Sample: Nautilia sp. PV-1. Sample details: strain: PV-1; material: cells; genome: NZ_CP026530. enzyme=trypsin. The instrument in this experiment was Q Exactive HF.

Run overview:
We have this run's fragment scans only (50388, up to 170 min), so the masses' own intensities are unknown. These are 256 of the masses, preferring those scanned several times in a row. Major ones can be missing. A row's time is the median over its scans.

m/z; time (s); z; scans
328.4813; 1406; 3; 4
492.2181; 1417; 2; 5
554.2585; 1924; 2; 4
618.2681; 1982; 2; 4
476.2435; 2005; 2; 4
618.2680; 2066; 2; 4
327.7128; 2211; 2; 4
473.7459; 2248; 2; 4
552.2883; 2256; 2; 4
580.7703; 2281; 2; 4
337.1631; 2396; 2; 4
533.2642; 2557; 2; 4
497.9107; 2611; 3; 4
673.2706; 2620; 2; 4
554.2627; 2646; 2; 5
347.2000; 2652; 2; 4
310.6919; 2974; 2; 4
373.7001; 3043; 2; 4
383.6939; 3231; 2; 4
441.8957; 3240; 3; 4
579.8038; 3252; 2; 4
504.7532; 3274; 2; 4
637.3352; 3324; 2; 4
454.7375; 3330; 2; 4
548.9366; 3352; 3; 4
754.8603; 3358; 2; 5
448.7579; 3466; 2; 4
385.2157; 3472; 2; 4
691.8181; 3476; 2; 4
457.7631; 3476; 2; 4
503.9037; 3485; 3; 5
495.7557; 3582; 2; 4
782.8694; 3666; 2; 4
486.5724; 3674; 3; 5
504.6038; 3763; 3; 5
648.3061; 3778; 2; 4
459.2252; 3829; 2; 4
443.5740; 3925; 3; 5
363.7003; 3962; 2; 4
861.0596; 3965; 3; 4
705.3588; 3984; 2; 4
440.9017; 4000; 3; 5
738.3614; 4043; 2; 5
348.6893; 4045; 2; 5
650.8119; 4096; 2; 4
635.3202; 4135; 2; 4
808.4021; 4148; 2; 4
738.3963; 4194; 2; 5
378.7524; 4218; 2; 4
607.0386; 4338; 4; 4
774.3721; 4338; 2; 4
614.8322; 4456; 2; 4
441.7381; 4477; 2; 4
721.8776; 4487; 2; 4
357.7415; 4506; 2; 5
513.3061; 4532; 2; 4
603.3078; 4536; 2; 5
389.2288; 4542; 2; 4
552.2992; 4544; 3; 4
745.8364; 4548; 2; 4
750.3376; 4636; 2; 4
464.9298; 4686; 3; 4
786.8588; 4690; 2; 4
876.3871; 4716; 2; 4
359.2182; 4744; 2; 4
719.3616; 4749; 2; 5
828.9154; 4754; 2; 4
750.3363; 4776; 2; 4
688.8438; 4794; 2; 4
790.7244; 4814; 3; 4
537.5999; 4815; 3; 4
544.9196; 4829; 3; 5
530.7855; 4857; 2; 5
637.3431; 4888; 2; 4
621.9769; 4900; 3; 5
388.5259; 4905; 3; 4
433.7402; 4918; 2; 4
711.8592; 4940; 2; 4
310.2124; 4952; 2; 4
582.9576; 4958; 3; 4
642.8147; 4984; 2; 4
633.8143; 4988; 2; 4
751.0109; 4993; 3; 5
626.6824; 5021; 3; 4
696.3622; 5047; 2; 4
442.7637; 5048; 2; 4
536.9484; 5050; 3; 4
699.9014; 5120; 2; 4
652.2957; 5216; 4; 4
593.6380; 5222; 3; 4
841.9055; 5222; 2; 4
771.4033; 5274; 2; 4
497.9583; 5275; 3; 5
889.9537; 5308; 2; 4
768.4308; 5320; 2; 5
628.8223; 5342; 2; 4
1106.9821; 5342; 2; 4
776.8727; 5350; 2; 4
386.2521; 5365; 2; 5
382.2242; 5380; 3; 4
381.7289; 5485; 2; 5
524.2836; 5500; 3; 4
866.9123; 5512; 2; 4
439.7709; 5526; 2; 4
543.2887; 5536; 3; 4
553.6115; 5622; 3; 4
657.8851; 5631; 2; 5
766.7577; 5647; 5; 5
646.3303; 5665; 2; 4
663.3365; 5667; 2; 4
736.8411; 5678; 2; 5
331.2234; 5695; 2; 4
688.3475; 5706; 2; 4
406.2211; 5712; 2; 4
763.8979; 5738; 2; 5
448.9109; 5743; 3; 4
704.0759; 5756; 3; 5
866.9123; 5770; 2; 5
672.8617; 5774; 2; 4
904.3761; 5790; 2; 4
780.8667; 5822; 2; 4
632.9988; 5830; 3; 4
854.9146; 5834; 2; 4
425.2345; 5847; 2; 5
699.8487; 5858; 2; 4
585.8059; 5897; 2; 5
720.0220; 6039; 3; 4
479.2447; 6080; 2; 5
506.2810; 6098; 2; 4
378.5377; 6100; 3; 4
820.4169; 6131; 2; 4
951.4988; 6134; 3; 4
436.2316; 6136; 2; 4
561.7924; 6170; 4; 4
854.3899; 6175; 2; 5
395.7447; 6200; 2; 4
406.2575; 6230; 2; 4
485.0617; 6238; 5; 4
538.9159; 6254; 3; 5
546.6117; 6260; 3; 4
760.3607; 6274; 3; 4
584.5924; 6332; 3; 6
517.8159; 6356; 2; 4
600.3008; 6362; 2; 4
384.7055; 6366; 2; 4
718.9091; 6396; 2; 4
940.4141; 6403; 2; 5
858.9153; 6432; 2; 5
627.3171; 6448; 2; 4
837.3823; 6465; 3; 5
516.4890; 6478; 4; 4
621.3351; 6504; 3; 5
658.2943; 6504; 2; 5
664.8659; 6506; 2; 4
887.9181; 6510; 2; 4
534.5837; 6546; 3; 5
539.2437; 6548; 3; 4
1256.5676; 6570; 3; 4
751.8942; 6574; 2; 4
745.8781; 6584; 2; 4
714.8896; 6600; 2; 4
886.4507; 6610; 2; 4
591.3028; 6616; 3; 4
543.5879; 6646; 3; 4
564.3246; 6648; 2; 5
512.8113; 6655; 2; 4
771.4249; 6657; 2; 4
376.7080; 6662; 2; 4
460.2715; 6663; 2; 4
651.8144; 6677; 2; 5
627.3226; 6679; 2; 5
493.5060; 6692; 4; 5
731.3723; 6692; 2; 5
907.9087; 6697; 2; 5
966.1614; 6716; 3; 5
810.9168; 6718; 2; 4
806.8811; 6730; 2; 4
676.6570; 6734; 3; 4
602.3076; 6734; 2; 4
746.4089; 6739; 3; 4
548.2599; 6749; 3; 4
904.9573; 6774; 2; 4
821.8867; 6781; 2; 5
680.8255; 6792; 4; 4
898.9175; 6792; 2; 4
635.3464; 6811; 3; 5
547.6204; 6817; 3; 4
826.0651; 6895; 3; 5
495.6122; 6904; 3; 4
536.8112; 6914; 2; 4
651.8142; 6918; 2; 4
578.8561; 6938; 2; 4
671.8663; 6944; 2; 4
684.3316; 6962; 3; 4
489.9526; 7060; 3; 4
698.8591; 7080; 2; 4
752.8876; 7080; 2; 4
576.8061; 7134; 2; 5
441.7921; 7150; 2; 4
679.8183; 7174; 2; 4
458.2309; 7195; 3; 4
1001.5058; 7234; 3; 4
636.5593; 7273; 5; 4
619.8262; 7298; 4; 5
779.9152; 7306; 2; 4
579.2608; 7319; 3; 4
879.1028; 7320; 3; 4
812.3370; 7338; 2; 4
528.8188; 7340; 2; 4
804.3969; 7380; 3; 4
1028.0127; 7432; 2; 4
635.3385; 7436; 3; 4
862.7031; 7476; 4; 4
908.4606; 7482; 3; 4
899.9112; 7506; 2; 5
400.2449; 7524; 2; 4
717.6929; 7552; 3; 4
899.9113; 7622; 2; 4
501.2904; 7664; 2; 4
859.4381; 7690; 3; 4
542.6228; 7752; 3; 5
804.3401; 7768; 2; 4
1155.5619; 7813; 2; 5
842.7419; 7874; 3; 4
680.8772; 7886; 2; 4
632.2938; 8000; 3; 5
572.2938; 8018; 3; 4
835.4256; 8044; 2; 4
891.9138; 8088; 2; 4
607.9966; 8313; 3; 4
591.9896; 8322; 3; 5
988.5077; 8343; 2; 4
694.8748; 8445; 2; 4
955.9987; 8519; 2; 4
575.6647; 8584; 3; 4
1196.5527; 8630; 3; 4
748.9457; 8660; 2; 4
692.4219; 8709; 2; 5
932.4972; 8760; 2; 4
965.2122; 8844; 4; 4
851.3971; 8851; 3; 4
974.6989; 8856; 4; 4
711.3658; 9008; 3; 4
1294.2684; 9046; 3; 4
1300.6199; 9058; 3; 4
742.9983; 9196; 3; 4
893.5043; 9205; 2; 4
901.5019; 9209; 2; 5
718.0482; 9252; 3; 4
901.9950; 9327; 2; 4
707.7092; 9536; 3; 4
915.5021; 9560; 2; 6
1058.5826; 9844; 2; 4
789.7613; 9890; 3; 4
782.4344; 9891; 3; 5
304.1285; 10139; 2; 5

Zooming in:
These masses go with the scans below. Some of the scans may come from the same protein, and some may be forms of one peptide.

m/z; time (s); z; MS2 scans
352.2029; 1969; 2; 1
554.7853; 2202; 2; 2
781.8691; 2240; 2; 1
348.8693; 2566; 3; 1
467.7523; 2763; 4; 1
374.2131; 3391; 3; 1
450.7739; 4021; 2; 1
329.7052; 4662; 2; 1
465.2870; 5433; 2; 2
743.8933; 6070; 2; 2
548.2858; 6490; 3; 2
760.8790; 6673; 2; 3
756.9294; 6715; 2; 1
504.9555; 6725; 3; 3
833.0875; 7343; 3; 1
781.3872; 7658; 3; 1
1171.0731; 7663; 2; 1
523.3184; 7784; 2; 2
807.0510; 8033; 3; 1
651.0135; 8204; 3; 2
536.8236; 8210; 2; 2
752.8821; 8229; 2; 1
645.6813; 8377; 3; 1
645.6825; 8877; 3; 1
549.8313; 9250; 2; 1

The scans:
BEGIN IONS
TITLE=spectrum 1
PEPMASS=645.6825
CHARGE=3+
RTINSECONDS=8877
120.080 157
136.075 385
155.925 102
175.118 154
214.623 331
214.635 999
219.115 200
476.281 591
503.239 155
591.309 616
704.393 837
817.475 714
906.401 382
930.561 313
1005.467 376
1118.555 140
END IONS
Marked peaks: 704.393: y6, 817.475: y7, 591.309: y5, 476.281: y4, 906.401: b8, 1005.467: b9, 930.561: y8, 503.239: b9(2+), 175.118: y1, 1118.555: b10
Ranking:
1. MVEM[+15.9949]GKDVVILLDSITR, probability 0.65
2. M[+15.9949]VEMGKDVVILLDSITR, probability 0.25
The peaks do not settle the modification site.

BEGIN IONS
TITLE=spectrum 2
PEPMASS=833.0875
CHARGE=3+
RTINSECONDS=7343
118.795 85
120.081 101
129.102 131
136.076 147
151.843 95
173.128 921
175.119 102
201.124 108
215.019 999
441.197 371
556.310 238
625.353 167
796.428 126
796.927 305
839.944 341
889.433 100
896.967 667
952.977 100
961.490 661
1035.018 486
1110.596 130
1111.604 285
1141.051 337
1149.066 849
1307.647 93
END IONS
Marked peaks: 173.128: a2, 1149.066: y20(2+), 896.967: y15(2+), 961.490: y16(2+), 1035.018: y17(2+), 839.944: y14(2+), 625.353: y10(2+), 136.076: Y immonium, 796.428: y13(2+), 201.124: b2, 175.119: y1, 120.081: F immonium, 952.977: y16-17(2+)
Ranking:
1. SIGGNFENSLNDVYVSQTQIRR, probability 0.90

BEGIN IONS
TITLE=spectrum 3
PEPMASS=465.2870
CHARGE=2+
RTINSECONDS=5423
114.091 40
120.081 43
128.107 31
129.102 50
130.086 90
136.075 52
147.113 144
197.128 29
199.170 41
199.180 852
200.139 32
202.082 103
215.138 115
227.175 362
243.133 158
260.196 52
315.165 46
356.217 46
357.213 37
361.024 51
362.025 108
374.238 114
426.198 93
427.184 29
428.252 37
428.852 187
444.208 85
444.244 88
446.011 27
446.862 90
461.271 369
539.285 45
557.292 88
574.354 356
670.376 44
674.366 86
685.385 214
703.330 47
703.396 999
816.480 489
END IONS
Marked peaks: 703.396: y6, 199.180: a2, 816.480: y7, 461.271: y4, 227.175: b2, 574.354: y5, 685.385: y6-18, 243.133: internal LE, 147.113: y1, 215.138: internal LE-28, 374.238: y3, 202.082: internal SN, 130.086: y1-17, 444.244: y4-17, 444.208: internal EISN, 260.196: y2, 129.102: y1-18, 315.165: internal ISN, 356.217: b3, 670.376: b6, 357.213: y3-17, 428.252: internal ISNL
Ranking:
1. ILEISNLK, probability 0.99

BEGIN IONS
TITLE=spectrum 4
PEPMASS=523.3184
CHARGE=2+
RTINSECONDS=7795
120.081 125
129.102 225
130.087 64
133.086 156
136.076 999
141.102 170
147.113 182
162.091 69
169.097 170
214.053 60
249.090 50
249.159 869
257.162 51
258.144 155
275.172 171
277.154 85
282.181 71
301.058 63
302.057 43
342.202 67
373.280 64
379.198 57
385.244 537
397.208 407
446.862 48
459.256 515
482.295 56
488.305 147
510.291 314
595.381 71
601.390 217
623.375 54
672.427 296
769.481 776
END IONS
Marked peaks: 136.076: Y immonium, 249.159: a2, 769.481: y7, 385.244: y7(2+), 397.208: internal PAID, 510.291: internal PAIDL, 672.427: y6, 129.102: y1-18, 601.390: y5, 147.113: y1, 169.097: internal PA, 141.102: internal PA-28, 488.305: y4, 277.154: b2, 282.181: internal PAI, 342.202: internal IDL, 373.280: y3, 130.087: y1-17, 623.375: internal PAIDLL
Ranking:
1. IYPAIDLLK, probability 0.98

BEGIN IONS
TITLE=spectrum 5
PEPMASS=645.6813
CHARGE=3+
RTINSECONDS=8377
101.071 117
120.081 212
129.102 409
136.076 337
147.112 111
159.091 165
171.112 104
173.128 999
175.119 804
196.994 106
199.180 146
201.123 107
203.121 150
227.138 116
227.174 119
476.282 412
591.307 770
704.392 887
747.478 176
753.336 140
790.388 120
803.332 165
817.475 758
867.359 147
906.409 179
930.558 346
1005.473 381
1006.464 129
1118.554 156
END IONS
Marked peaks: 173.128: internal SI-28, 704.392: y6, 175.119: y1, 591.307: y5, 817.475: y7, 476.282: y4, 1005.473: b9, 930.558: y8, 906.409: b8, 1118.554: b10, 203.121: a2, 199.180: internal IL-28, 227.174: internal IL, 201.123: internal SI
Ranking:
1. MVEM[+15.9949]GKDVVILLDSITR, probability 0.70
2. M[+15.9949]VEMGKDVVILLDSITR, probability 0.20
The peaks do not settle the modification site.

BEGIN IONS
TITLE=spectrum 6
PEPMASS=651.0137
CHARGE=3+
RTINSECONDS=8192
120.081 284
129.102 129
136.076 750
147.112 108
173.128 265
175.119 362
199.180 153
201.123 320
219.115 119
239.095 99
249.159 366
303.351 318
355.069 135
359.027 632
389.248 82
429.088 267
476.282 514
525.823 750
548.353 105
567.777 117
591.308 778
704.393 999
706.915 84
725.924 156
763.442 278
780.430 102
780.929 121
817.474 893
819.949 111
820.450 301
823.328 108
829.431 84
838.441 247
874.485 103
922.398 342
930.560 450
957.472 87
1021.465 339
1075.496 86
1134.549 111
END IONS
Marked peaks: 704.393: y6, 817.474: y7, 591.308: y5, 476.282: y4, 930.560: y8, 175.119: y1, 922.398: b8, 1021.465: b9, 201.123: internal SI, 173.128: internal SI-28, 219.115: a2, 567.777: b10(2+), 1134.549: b10, 823.328: b7, 957.472: b9-64, 829.431: b15-18(2+), 389.248: y3
Ranking:
1. M[+15.9949]VEM[+15.9949]GKDVVILLDSITR, probability 0.99

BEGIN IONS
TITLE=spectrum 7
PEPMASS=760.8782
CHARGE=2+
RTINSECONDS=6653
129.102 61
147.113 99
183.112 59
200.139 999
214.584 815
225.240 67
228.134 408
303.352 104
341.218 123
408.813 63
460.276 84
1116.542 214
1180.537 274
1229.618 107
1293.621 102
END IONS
Marked peaks: 200.139: a2, 228.134: b2, 1180.537: y10, 1116.542: y10-64, 341.218: b3, 1229.618: y11-64, 1293.621: y11, 147.113: y1, 460.276: y4, 129.102: y1-18
Ranking:
1. NIISEM[+15.9949]DEIEALK, probability 0.90

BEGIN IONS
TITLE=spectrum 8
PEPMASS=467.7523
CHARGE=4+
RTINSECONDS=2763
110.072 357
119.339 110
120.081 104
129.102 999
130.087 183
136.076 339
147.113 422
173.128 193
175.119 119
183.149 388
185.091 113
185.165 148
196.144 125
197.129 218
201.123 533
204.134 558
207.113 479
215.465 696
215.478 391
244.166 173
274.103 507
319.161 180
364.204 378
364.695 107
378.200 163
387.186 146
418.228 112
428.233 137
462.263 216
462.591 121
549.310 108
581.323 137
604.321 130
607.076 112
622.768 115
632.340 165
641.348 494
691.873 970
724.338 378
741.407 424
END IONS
Marked peaks: 129.102: y1-18, 691.873: y12(2+), 274.103: b3, 641.348: y11(2+), 741.407: y13(2+), 147.113: y1, 130.087: y1-17, 632.340: y11-18(2+), 387.186: b4, 428.233: y15(4+), 604.321: y10-17(2+)
Ranking:
1. TGDIVTGQVRPPKDQEK, probability 0.90

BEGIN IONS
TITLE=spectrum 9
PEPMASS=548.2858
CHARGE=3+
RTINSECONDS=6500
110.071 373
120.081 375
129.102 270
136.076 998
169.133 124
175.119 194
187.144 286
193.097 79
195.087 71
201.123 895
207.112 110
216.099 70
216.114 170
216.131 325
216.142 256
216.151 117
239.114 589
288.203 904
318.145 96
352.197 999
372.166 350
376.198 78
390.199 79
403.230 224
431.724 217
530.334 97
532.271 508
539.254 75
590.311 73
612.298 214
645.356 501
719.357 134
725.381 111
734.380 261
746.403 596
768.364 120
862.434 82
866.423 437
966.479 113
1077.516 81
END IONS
Marked peaks: 352.197: b3, 136.076: Y immonium, 288.203: y2, 746.403: y6, 239.114: b2, 532.271: y4, 645.356: y5, 110.071: H immonium, 734.380: b7, 403.230: y3, 175.119: y1, 966.479: y8, 1077.516: y9-18
Ranking:
1. THIPVEGYTIEDLR, probability 0.99

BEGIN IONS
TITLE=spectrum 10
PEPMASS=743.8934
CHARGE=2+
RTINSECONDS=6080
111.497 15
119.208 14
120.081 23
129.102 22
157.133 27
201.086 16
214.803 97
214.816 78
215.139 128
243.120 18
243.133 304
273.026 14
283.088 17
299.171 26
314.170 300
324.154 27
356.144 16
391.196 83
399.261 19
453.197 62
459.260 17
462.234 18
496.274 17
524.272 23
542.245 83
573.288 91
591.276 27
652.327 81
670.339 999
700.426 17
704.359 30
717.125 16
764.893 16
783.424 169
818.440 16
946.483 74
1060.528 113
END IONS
Marked peaks: 670.339: y6, 243.133: b2, 314.170: b3, 783.424: y7, 215.139: a2, 1060.528: y9, 573.288: y5, 391.196: internal INY, 652.327: y6-18, 946.483: y8, 453.197: internal PPEE, 704.359: b6, 324.154: internal PPE, 299.171: internal AIN, 524.272: b5-17, 129.102: y1-18, 462.234: internal AINY, 356.144: internal PEE, 201.086: internal EA
Ranking:
1. IEAINYLPPEEAK, probability 0.99

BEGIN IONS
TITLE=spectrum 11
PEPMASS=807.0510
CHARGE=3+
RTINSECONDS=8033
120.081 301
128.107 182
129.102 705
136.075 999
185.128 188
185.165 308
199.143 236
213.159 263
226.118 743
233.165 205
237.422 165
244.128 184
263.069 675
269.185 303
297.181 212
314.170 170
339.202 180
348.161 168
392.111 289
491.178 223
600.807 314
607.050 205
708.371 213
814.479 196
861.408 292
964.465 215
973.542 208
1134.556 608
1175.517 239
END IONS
Marked peaks: 263.069: b2, 1134.556: y11, 120.081: F immonium, 392.111: b3, 491.178: b4
Ranking:
1. M[+15.9949]DEVIFEEFKGTGNMEAVLSR as its M+1 isotope, probability 0.60

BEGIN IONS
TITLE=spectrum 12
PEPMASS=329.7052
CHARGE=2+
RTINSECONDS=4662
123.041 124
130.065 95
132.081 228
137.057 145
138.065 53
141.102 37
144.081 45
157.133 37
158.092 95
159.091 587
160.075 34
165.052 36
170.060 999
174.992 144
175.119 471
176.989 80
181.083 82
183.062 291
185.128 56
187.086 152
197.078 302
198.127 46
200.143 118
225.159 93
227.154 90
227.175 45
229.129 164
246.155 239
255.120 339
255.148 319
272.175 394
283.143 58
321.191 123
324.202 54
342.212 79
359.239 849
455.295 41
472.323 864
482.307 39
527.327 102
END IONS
Marked peaks: none
Ranking: unknown

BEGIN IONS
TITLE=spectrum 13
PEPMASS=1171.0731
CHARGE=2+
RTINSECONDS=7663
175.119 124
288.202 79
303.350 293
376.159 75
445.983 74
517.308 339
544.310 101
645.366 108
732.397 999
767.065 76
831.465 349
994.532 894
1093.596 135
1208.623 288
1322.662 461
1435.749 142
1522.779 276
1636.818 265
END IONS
Marked peaks: 732.397: y6, 994.532: y8, 1322.662: y11, 831.465: y7, 517.308: y4, 1208.623: y10, 1522.779: y13, 1636.818: y14, 1435.749: y12, 1093.596: y9, 175.119: y1, 645.366: y5, 288.202: y2, 376.159: internal GGNF
Ranking:
1. SIGGNFENSLNDVYVSQTQIR, probability 0.99

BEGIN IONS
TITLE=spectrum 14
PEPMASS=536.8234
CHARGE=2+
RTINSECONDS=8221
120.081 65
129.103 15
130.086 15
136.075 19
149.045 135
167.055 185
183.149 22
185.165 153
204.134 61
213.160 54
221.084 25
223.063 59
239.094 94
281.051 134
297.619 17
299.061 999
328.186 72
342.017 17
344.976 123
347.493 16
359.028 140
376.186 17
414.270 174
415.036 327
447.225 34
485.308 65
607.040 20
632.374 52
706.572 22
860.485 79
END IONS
Marked peaks: 414.270: y4, 185.165: a2, 860.485: y8, 328.186: b3, 120.081: F immonium, 485.308: y5, 204.134: y2, 213.160: b2, 632.374: y6, 447.225: internal DLFA, 376.186: internal DLF, 130.086: y1-17, 129.103: y1-18
Ranking:
1. VLDLFAPIGK, probability 0.99

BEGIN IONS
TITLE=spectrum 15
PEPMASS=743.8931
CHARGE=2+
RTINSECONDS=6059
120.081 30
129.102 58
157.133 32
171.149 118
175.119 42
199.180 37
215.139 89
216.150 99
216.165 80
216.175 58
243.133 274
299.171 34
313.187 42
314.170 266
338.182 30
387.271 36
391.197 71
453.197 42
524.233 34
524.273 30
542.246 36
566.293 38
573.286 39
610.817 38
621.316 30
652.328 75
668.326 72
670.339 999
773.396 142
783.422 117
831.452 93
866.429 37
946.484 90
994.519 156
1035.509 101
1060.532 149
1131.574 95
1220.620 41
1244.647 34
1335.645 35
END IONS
The same precursor as scan 10 and at about the same time. The peaks in common include scan 10's b2, b3, y5, y6, y7, y8 and y9.
Marked peaks: 670.339: y6, 243.133: b2, 314.170: b3, 994.519: b9-17, 1060.532: y9, 783.422: y7, 946.484: y8, 215.139: a2, 652.328: y6-18, 391.197: internal INY, 129.102: y1-18, 453.197: internal PPEE, 573.286: y5, 299.171: internal AIN, 1244.647: y11, 524.233: internal PPEEA, 524.273: b5-17
Ranking:
1. IEAINYLPPEEAK, probability 0.99
Likely also present: VVNALGEPIDGKGPIEATEYR, charge 3, m/z 743.39; its peaks: 175.119: y1, 313.187: b3, 338.182: y2, 1035.509: y9, 1220.620: y11, 1335.645: y12

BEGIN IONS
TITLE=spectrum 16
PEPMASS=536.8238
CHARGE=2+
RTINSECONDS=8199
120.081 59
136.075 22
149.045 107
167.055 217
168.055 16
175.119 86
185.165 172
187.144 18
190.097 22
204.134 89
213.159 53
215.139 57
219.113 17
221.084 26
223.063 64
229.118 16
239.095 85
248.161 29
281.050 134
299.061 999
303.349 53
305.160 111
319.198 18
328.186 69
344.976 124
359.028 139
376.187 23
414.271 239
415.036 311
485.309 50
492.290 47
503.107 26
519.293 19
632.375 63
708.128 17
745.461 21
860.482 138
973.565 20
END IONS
Same precursor as scan 14 and at about the same time. Shared peaks include scan 14's b2, b3, y2, y4, y5, y6 and y8.
Marked peaks: 414.271: y4, 185.165: a2, 860.482: y8, 204.134: y2, 328.186: b3, 632.375: y6, 120.081: F immonium, 213.159: b2, 485.309: y5, 376.187: internal DLF, 745.461: y7, 973.565: y9
Ranking:
1. VLDLFAPIGK, probability 0.99

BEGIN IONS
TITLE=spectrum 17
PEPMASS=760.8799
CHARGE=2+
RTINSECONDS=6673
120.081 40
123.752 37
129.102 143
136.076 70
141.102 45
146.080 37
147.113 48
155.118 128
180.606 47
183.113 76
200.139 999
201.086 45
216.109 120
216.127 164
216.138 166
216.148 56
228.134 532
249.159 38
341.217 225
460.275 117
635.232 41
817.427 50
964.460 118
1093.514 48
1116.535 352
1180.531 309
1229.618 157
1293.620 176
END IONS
Same precursor as scan 7 and at about the same time. Recurring here: that scan's b2, b3, y1, y4, y10 and y11.
Marked peaks: 200.139: a2, 228.134: b2, 1116.535: y10-64, 1180.531: y10, 341.217: b3, 1293.620: y11, 1229.618: y11-64, 129.102: y1-18, 964.460: y8, 460.275: y4, 817.427: y7, 147.113: y1, 1093.514: y9, 201.086: internal EA
Ranking:
1. NIISEM[+15.9949]DEIEALK, probability 0.99

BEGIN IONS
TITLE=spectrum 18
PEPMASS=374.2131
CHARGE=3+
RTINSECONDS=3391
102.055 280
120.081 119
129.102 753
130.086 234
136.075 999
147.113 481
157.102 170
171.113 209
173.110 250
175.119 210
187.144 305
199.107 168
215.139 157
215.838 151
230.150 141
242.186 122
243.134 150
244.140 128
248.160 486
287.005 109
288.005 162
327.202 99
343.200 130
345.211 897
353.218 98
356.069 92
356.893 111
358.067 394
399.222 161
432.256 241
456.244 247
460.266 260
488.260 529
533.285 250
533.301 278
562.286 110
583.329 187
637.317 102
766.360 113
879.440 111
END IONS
Marked peaks: 136.075: Y immonium, 345.211: y3, 129.102: y1-18, 248.160: y2, 147.113: y1, 102.055: E immonium, 173.110: y3(2+), 456.244: y4-18, 130.086: y1-17, 171.113: internal PT-28, 199.107: internal PT, 215.139: internal LE-28, 243.134: internal LE, 230.150: y2-18, 242.186: b2, 766.360: y6, 879.440: y7, 637.317: y5, 327.202: y3-18
Ranking:
1. IKLEYEPTK, probability 0.99

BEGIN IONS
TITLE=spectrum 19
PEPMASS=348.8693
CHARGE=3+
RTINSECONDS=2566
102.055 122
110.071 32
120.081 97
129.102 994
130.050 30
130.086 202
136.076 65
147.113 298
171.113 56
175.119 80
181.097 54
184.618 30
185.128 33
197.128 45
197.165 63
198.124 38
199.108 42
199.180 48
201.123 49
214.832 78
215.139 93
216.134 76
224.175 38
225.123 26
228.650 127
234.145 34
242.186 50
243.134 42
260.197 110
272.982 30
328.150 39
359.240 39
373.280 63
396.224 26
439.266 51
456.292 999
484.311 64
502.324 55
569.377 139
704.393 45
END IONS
Marked peaks: 129.102: y1-18, 147.113: y1, 130.086: y1-17, 102.055: E immonium, 260.197: y2, 216.134: b2, 484.311: y4-18, 373.280: y3, 502.324: y4, 242.186: y2-18, 199.108: b2-17, 328.150: b6-17(2+), 198.124: b2-18, 396.224: b4-18
Ranking:
1. SKPTEELIK, probability 0.99

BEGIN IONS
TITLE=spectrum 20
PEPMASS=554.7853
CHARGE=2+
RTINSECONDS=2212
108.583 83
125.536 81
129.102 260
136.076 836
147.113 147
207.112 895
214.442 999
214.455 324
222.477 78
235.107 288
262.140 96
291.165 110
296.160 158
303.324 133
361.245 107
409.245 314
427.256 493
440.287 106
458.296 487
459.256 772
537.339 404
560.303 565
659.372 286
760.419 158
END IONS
Marked peaks: 207.112: a2, 136.076: Y immonium, 459.256: y5, 560.303: y6, 235.107: b2, 659.372: y7, 129.102: y1-18, 760.419: y8, 147.113: y1, 291.165: y3
Ranking:
1. AYNTVTPASGK, probability 0.99

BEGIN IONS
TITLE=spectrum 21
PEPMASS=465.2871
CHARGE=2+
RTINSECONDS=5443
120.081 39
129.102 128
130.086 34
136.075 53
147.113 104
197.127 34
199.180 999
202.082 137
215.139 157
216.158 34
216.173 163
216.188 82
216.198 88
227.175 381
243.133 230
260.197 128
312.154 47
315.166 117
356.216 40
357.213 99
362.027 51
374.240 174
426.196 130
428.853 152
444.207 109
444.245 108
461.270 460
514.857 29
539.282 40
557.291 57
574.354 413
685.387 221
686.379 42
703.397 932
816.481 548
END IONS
The same precursor as scan 3 and at about the same time. The peaks in common include that scan's b3, y1, y2, y3, y4, y5, y6 and y7.
Marked peaks: 199.180: a2, 703.397: y6, 816.481: y7, 461.270: y4, 574.354: y5, 227.175: b2, 243.133: internal LE, 685.387: y6-18, 374.240: y3, 215.139: internal LE-28, 202.082: internal SN, 129.102: y1-18, 260.197: y2, 315.166: internal ISN, 444.207: internal EISN, 444.245: y4-17, 147.113: y1, 357.213: y3-17, 356.216: b3, 130.086: y1-17
Ranking:
1. ILEISNLK, probability 0.99

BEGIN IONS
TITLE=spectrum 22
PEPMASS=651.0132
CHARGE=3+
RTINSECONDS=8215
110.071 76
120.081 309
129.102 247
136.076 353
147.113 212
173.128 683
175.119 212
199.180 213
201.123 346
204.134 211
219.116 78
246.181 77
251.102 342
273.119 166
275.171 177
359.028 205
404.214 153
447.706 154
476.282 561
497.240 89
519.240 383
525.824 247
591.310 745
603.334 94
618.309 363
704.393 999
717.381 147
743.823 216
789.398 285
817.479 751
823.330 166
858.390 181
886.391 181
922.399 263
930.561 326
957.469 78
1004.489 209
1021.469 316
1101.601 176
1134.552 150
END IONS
The same precursor as scan 6 and at about the same time. The peaks in common include scan 6's b9, b10, y1, y4, y5, y6, y7 and y8.
Marked peaks: 704.393: y6, 817.479: y7, 591.310: y5, 173.128: internal SI-28, 476.282: y4, 201.123: internal SI, 930.561: y8, 1021.469: b9, 922.399: b8, 175.119: y1, 823.330: b7, 1134.552: b10, 957.469: b9-64, 219.116: a2
Ranking:
1. M[+15.9949]VEM[+15.9949]GKDVVILLDSITR, probability 0.99

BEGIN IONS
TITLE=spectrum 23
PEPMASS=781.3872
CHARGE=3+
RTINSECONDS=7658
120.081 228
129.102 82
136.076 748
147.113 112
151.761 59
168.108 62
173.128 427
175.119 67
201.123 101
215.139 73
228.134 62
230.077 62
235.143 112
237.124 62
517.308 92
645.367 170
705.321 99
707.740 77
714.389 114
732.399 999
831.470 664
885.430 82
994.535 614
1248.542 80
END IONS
Marked peaks: 732.399: y6, 136.076: Y immonium, 831.470: y7, 994.535: y8, 173.128: a2, 120.081: F immonium, 645.367: y5, 714.389: y6-18, 201.123: b2, 705.321: b7, 517.308: y4, 1248.542: b12, 175.119: y1, 228.134: internal LN, 230.077: internal ND
Ranking:
1. SIGGNFENSLNDVYVSQTQIR as its M+1 isotope, probability 0.90

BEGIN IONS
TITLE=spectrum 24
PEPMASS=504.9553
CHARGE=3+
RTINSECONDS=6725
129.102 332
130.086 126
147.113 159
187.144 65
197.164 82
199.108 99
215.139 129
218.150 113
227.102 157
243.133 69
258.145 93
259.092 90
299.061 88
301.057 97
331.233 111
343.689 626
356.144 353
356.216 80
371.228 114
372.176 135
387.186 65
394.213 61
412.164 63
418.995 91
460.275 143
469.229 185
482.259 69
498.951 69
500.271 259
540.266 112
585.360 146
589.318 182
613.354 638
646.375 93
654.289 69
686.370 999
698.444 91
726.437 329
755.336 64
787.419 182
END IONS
Marked peaks: 686.370: y6, 613.354: b5, 343.689: y6(2+), 356.144: internal PEE, 129.102: y1-18, 726.437: b6, 500.271: b4, 469.229: internal PEEL, 589.318: y5, 787.419: y7, 147.113: y1, 227.102: internal PE, 585.360: a5, 460.275: y4, 372.176: internal EEL, 215.139: internal LT, 130.086: y1-17, 218.150: y2, 540.266: internal PEELA, 331.233: y3, 199.108: internal TP, 258.145: b2, 698.444: a6, 259.092: internal EE, 356.216: internal ELL, 243.133: internal EL, 498.951: prec-18(3+), 482.259: b4-18, 187.144: internal LT-28, 387.186: b3, 394.213: y7(2+)
Ranking:
1. KEELLLTPEELAK, probability 0.99

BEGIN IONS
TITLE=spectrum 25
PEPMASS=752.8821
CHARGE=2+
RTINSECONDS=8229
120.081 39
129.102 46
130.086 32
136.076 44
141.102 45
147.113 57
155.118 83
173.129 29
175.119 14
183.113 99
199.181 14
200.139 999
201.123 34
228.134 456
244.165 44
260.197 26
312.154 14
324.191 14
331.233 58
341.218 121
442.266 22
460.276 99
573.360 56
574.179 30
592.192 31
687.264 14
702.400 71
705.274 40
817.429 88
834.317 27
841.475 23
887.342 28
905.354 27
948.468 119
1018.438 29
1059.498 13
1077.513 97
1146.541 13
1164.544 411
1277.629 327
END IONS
Against scan 7, the neutral mass is about 15.99 Da lighter. The peaks in common include scan 7's b2, b3, y1 and y4. Shifted by that mass: that scan's y10 to 1164.544, y11 to 1277.629.
Marked peaks: 200.139: a2, 228.134: b2, 1164.544: y10, 1277.629: y11, 341.218: b3, 948.468: y8, 460.276: y4, 183.113: internal IS-18, 1077.513: y9, 817.429: y7, 702.400: y6, 331.233: y3, 147.113: y1, 573.360: y5, 129.102: y1-18, 201.123: internal IS, 130.086: y1-17, 173.129: internal IS-28, 260.197: y2, 442.266: y4-18, 324.191: b3-17, 1059.498: y9-18, 1146.541: y10-18
Ranking:
1. NIISEMDEIEALK, probability 0.99

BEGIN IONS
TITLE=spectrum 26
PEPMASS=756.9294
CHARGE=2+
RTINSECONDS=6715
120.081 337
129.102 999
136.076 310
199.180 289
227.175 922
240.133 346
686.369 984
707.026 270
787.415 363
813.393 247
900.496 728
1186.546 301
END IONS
Marked peaks: 129.102: y1-18, 686.369: y6, 900.496: y8, 787.415: y7, 240.133: b2-18
Ranking:
1. KEELLLTPEELAK, probability 0.90

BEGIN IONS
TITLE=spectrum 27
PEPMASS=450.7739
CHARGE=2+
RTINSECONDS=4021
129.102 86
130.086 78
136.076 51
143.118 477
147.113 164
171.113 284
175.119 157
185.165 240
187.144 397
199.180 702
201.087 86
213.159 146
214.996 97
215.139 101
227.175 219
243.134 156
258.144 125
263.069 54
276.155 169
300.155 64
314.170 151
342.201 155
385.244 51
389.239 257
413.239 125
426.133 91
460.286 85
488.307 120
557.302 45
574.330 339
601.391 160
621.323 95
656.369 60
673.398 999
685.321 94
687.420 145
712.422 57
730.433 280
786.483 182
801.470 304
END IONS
Marked peaks: 143.118: a2, 801.470: y7, 171.113: b2, 730.433: y6, 389.239: y3, 276.155: y2, 147.113: y1, 601.391: y5, 342.201: internal ELV, 314.170: internal AEL, 413.239: b4, 258.144: y2-18, 488.307: y4, 129.102: y1-18, 130.086: y1-17, 300.155: b3, 712.422: y6-18, 385.244: a4
Ranking:
1. VAELVIEK, probability 0.99
Likely also present: IIVNTLAR, charge 2, m/z 450.29; its peaks: 175.119: y1, 227.175: b2, 460.286: y4, 574.330: y5, 673.398: y6, 786.483: y7

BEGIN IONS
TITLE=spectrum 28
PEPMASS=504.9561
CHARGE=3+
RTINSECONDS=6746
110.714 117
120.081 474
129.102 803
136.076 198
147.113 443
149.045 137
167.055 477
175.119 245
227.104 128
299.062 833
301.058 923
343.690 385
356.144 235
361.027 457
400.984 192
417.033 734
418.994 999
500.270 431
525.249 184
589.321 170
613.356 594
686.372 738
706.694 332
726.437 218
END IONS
Same precursor as scan 24 and at about the same time. Recurring here: that scan's b4, b5, b6, y1, y5, y6 and y6(2+).
Marked peaks: 129.102: y1-18, 686.372: y6, 613.356: b5, 147.113: y1, 500.270: b4, 343.690: y6(2+), 356.144: internal PEE, 726.437: b6, 589.321: y5
Ranking:
1. KEELLLTPEELAK, probability 0.99

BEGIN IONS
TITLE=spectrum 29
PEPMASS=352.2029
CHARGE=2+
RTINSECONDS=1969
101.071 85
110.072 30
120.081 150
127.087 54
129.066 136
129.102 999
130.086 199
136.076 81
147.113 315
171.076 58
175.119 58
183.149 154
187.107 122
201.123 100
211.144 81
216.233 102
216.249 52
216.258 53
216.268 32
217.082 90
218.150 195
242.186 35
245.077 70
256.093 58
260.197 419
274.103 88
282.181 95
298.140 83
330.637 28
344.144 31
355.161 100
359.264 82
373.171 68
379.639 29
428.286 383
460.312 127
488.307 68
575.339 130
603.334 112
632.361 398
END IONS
Marked peaks: 129.102: y1-18, 260.197: y2, 632.361: y6, 147.113: y1, 130.086: y1-17, 129.066: b2, 575.339: y5, 460.312: y4, 274.103: internal GDT, 101.071: a2, 359.264: y3, 373.171: internal GDTV, 256.093: internal GDT-18, 242.186: y2-18
Ranking:
1. AGDTVLK, probability 0.98

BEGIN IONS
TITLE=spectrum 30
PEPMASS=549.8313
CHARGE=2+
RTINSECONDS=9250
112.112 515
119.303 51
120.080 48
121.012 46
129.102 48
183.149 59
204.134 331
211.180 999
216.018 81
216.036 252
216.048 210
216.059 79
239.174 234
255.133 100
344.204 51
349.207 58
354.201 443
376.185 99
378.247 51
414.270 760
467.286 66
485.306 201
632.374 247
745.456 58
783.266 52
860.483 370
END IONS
Against scan 16, the neutral mass is about 26.02 Da heavier. The peaks in common include scan 16's y2, y4, y5, y6, y7 and y8. Moved by the same mass: scan 16's b2 to 239.174, b3 to 354.201.
Marked peaks: 211.180: a2, 414.270: y4, 354.201: b3, 860.483: y8, 204.134: y2, 632.374: y6, 239.174: b2, 485.306: y5, 376.185: internal DLF, 467.286: b4, 745.456: y7, 129.102: y1-18, 120.080: F immonium
Ranking:
1. [+26.0157]-VLDLFAPIGK, probability 0.85

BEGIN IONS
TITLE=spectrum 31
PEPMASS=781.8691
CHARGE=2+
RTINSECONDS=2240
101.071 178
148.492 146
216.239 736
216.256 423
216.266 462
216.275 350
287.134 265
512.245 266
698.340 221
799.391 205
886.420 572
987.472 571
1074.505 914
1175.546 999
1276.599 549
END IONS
Marked peaks: 1175.546: y11, 1074.505: y10, 886.420: y8, 987.472: y9, 1276.599: y12, 512.245: y4, 287.134: b3, 698.340: y6, 799.391: y7, 101.071: Q immonium
Ranking:
1. TGQTTSTSTSVSYSR, probability 0.99

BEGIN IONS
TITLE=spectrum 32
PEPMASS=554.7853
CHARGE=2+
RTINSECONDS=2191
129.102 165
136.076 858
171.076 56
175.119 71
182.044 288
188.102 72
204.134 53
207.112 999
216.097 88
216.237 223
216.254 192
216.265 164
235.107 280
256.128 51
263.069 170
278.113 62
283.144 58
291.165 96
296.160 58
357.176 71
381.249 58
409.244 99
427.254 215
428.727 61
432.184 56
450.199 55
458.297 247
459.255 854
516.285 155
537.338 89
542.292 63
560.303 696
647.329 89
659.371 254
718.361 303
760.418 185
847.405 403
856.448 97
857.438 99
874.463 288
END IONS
The same precursor as scan 20 and at about the same time. The peaks in common include that scan's b2, y3, y5, y6, y7 and y8.
Marked peaks: 207.112: a2, 136.076: Y immonium, 459.255: y5, 560.303: y6, 874.463: y9, 235.107: b2, 659.371: y7, 760.418: y8, 129.102: y1-18, 857.438: y9-17, 856.448: y9-18, 291.165: y3, 216.097: internal NT, 188.102: internal NT-28, 357.176: internal TPAS, 542.292: y6-18, 278.113: internal YN, 428.727: y9-18(2+), 432.184: b4-18, 450.199: b4, 204.134: y2, 256.128: internal PAS
Ranking:
1. AYNTVTPASGK, probability 0.99

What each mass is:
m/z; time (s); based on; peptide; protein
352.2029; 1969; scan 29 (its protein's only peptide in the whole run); AGDTVLK; diguanylate cyclase (B9L5N3) (rests on one peptide)
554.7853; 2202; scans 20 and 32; AYNTVTPASGK; rho
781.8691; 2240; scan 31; TGQTTSTSTSVSYSR; GspD (B9L741)
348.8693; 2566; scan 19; SKPTEELIK; rho
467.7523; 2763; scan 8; TGDIVTGQVRPPKDQEK; rho
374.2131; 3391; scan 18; IKLEYEPTK; rho
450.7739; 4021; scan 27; VAELVIEK; rho
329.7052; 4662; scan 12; unknown; -
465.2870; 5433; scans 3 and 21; ILEISNLK; GspD (B9L741)
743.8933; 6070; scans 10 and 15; IEAINYLPPEEAK; rho
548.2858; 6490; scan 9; THIPVEGYTIEDLR; rho
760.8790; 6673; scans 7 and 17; NIISEM[+15.9949]DEIEALK; rho
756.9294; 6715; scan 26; KEELLLTPEELAK; rho
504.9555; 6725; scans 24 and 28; KEELLLTPEELAK; rho
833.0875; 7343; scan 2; SIGGNFENSLNDVYVSQTQIRR; rho
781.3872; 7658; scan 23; SIGGNFENSLNDVYVSQTQIR as its M+1 isotope; rho
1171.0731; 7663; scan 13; SIGGNFENSLNDVYVSQTQIR; rho
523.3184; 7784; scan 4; IYPAIDLLK; rho
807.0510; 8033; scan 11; M[+15.9949]DEVIFEEFKGTGNMEAVLSR as its M+1 isotope (uncertain); rho, if the peptide is right
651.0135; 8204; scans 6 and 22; M[+15.9949]VEM[+15.9949]GKDVVILLDSITR; rho
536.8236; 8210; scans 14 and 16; VLDLFAPIGK; rho
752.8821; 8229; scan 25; NIISEMDEIEALK; rho
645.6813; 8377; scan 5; MVEM[+15.9949]GKDVVILLDSITR (site uncertain); rho
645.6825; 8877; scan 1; MVEM[+15.9949]GKDVVILLDSITR (site uncertain); rho
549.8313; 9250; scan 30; [+26.0157]-VLDLFAPIGK; rho

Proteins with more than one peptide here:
- Scans 1, 2, 4, 5, 6, 7, 8, 9, 10, 13, 14, 15, 16, 17, 18, 19, 20, 22, 23, 24, 25, 26, 27, 28, 30 and 32: 14 peptides of Transcription termination factor Rho (rho, B9L8I1, Nautilia profundicola). These scans cover residues 20-42, 93-114, 119-135, 142-154, 171-179, 184-193, 265-272, 276-292, 296-306, 377-385, 390-402 and 408-420 of its 441 residues. Scan 11 may belong here too.
- Scans 3, 21 and 31: 2 peptides of GspD (NAMH_0007, B9L741, Nautilia profundicola). These scans cover residues 322-329 and 422-436 of its 580 residues.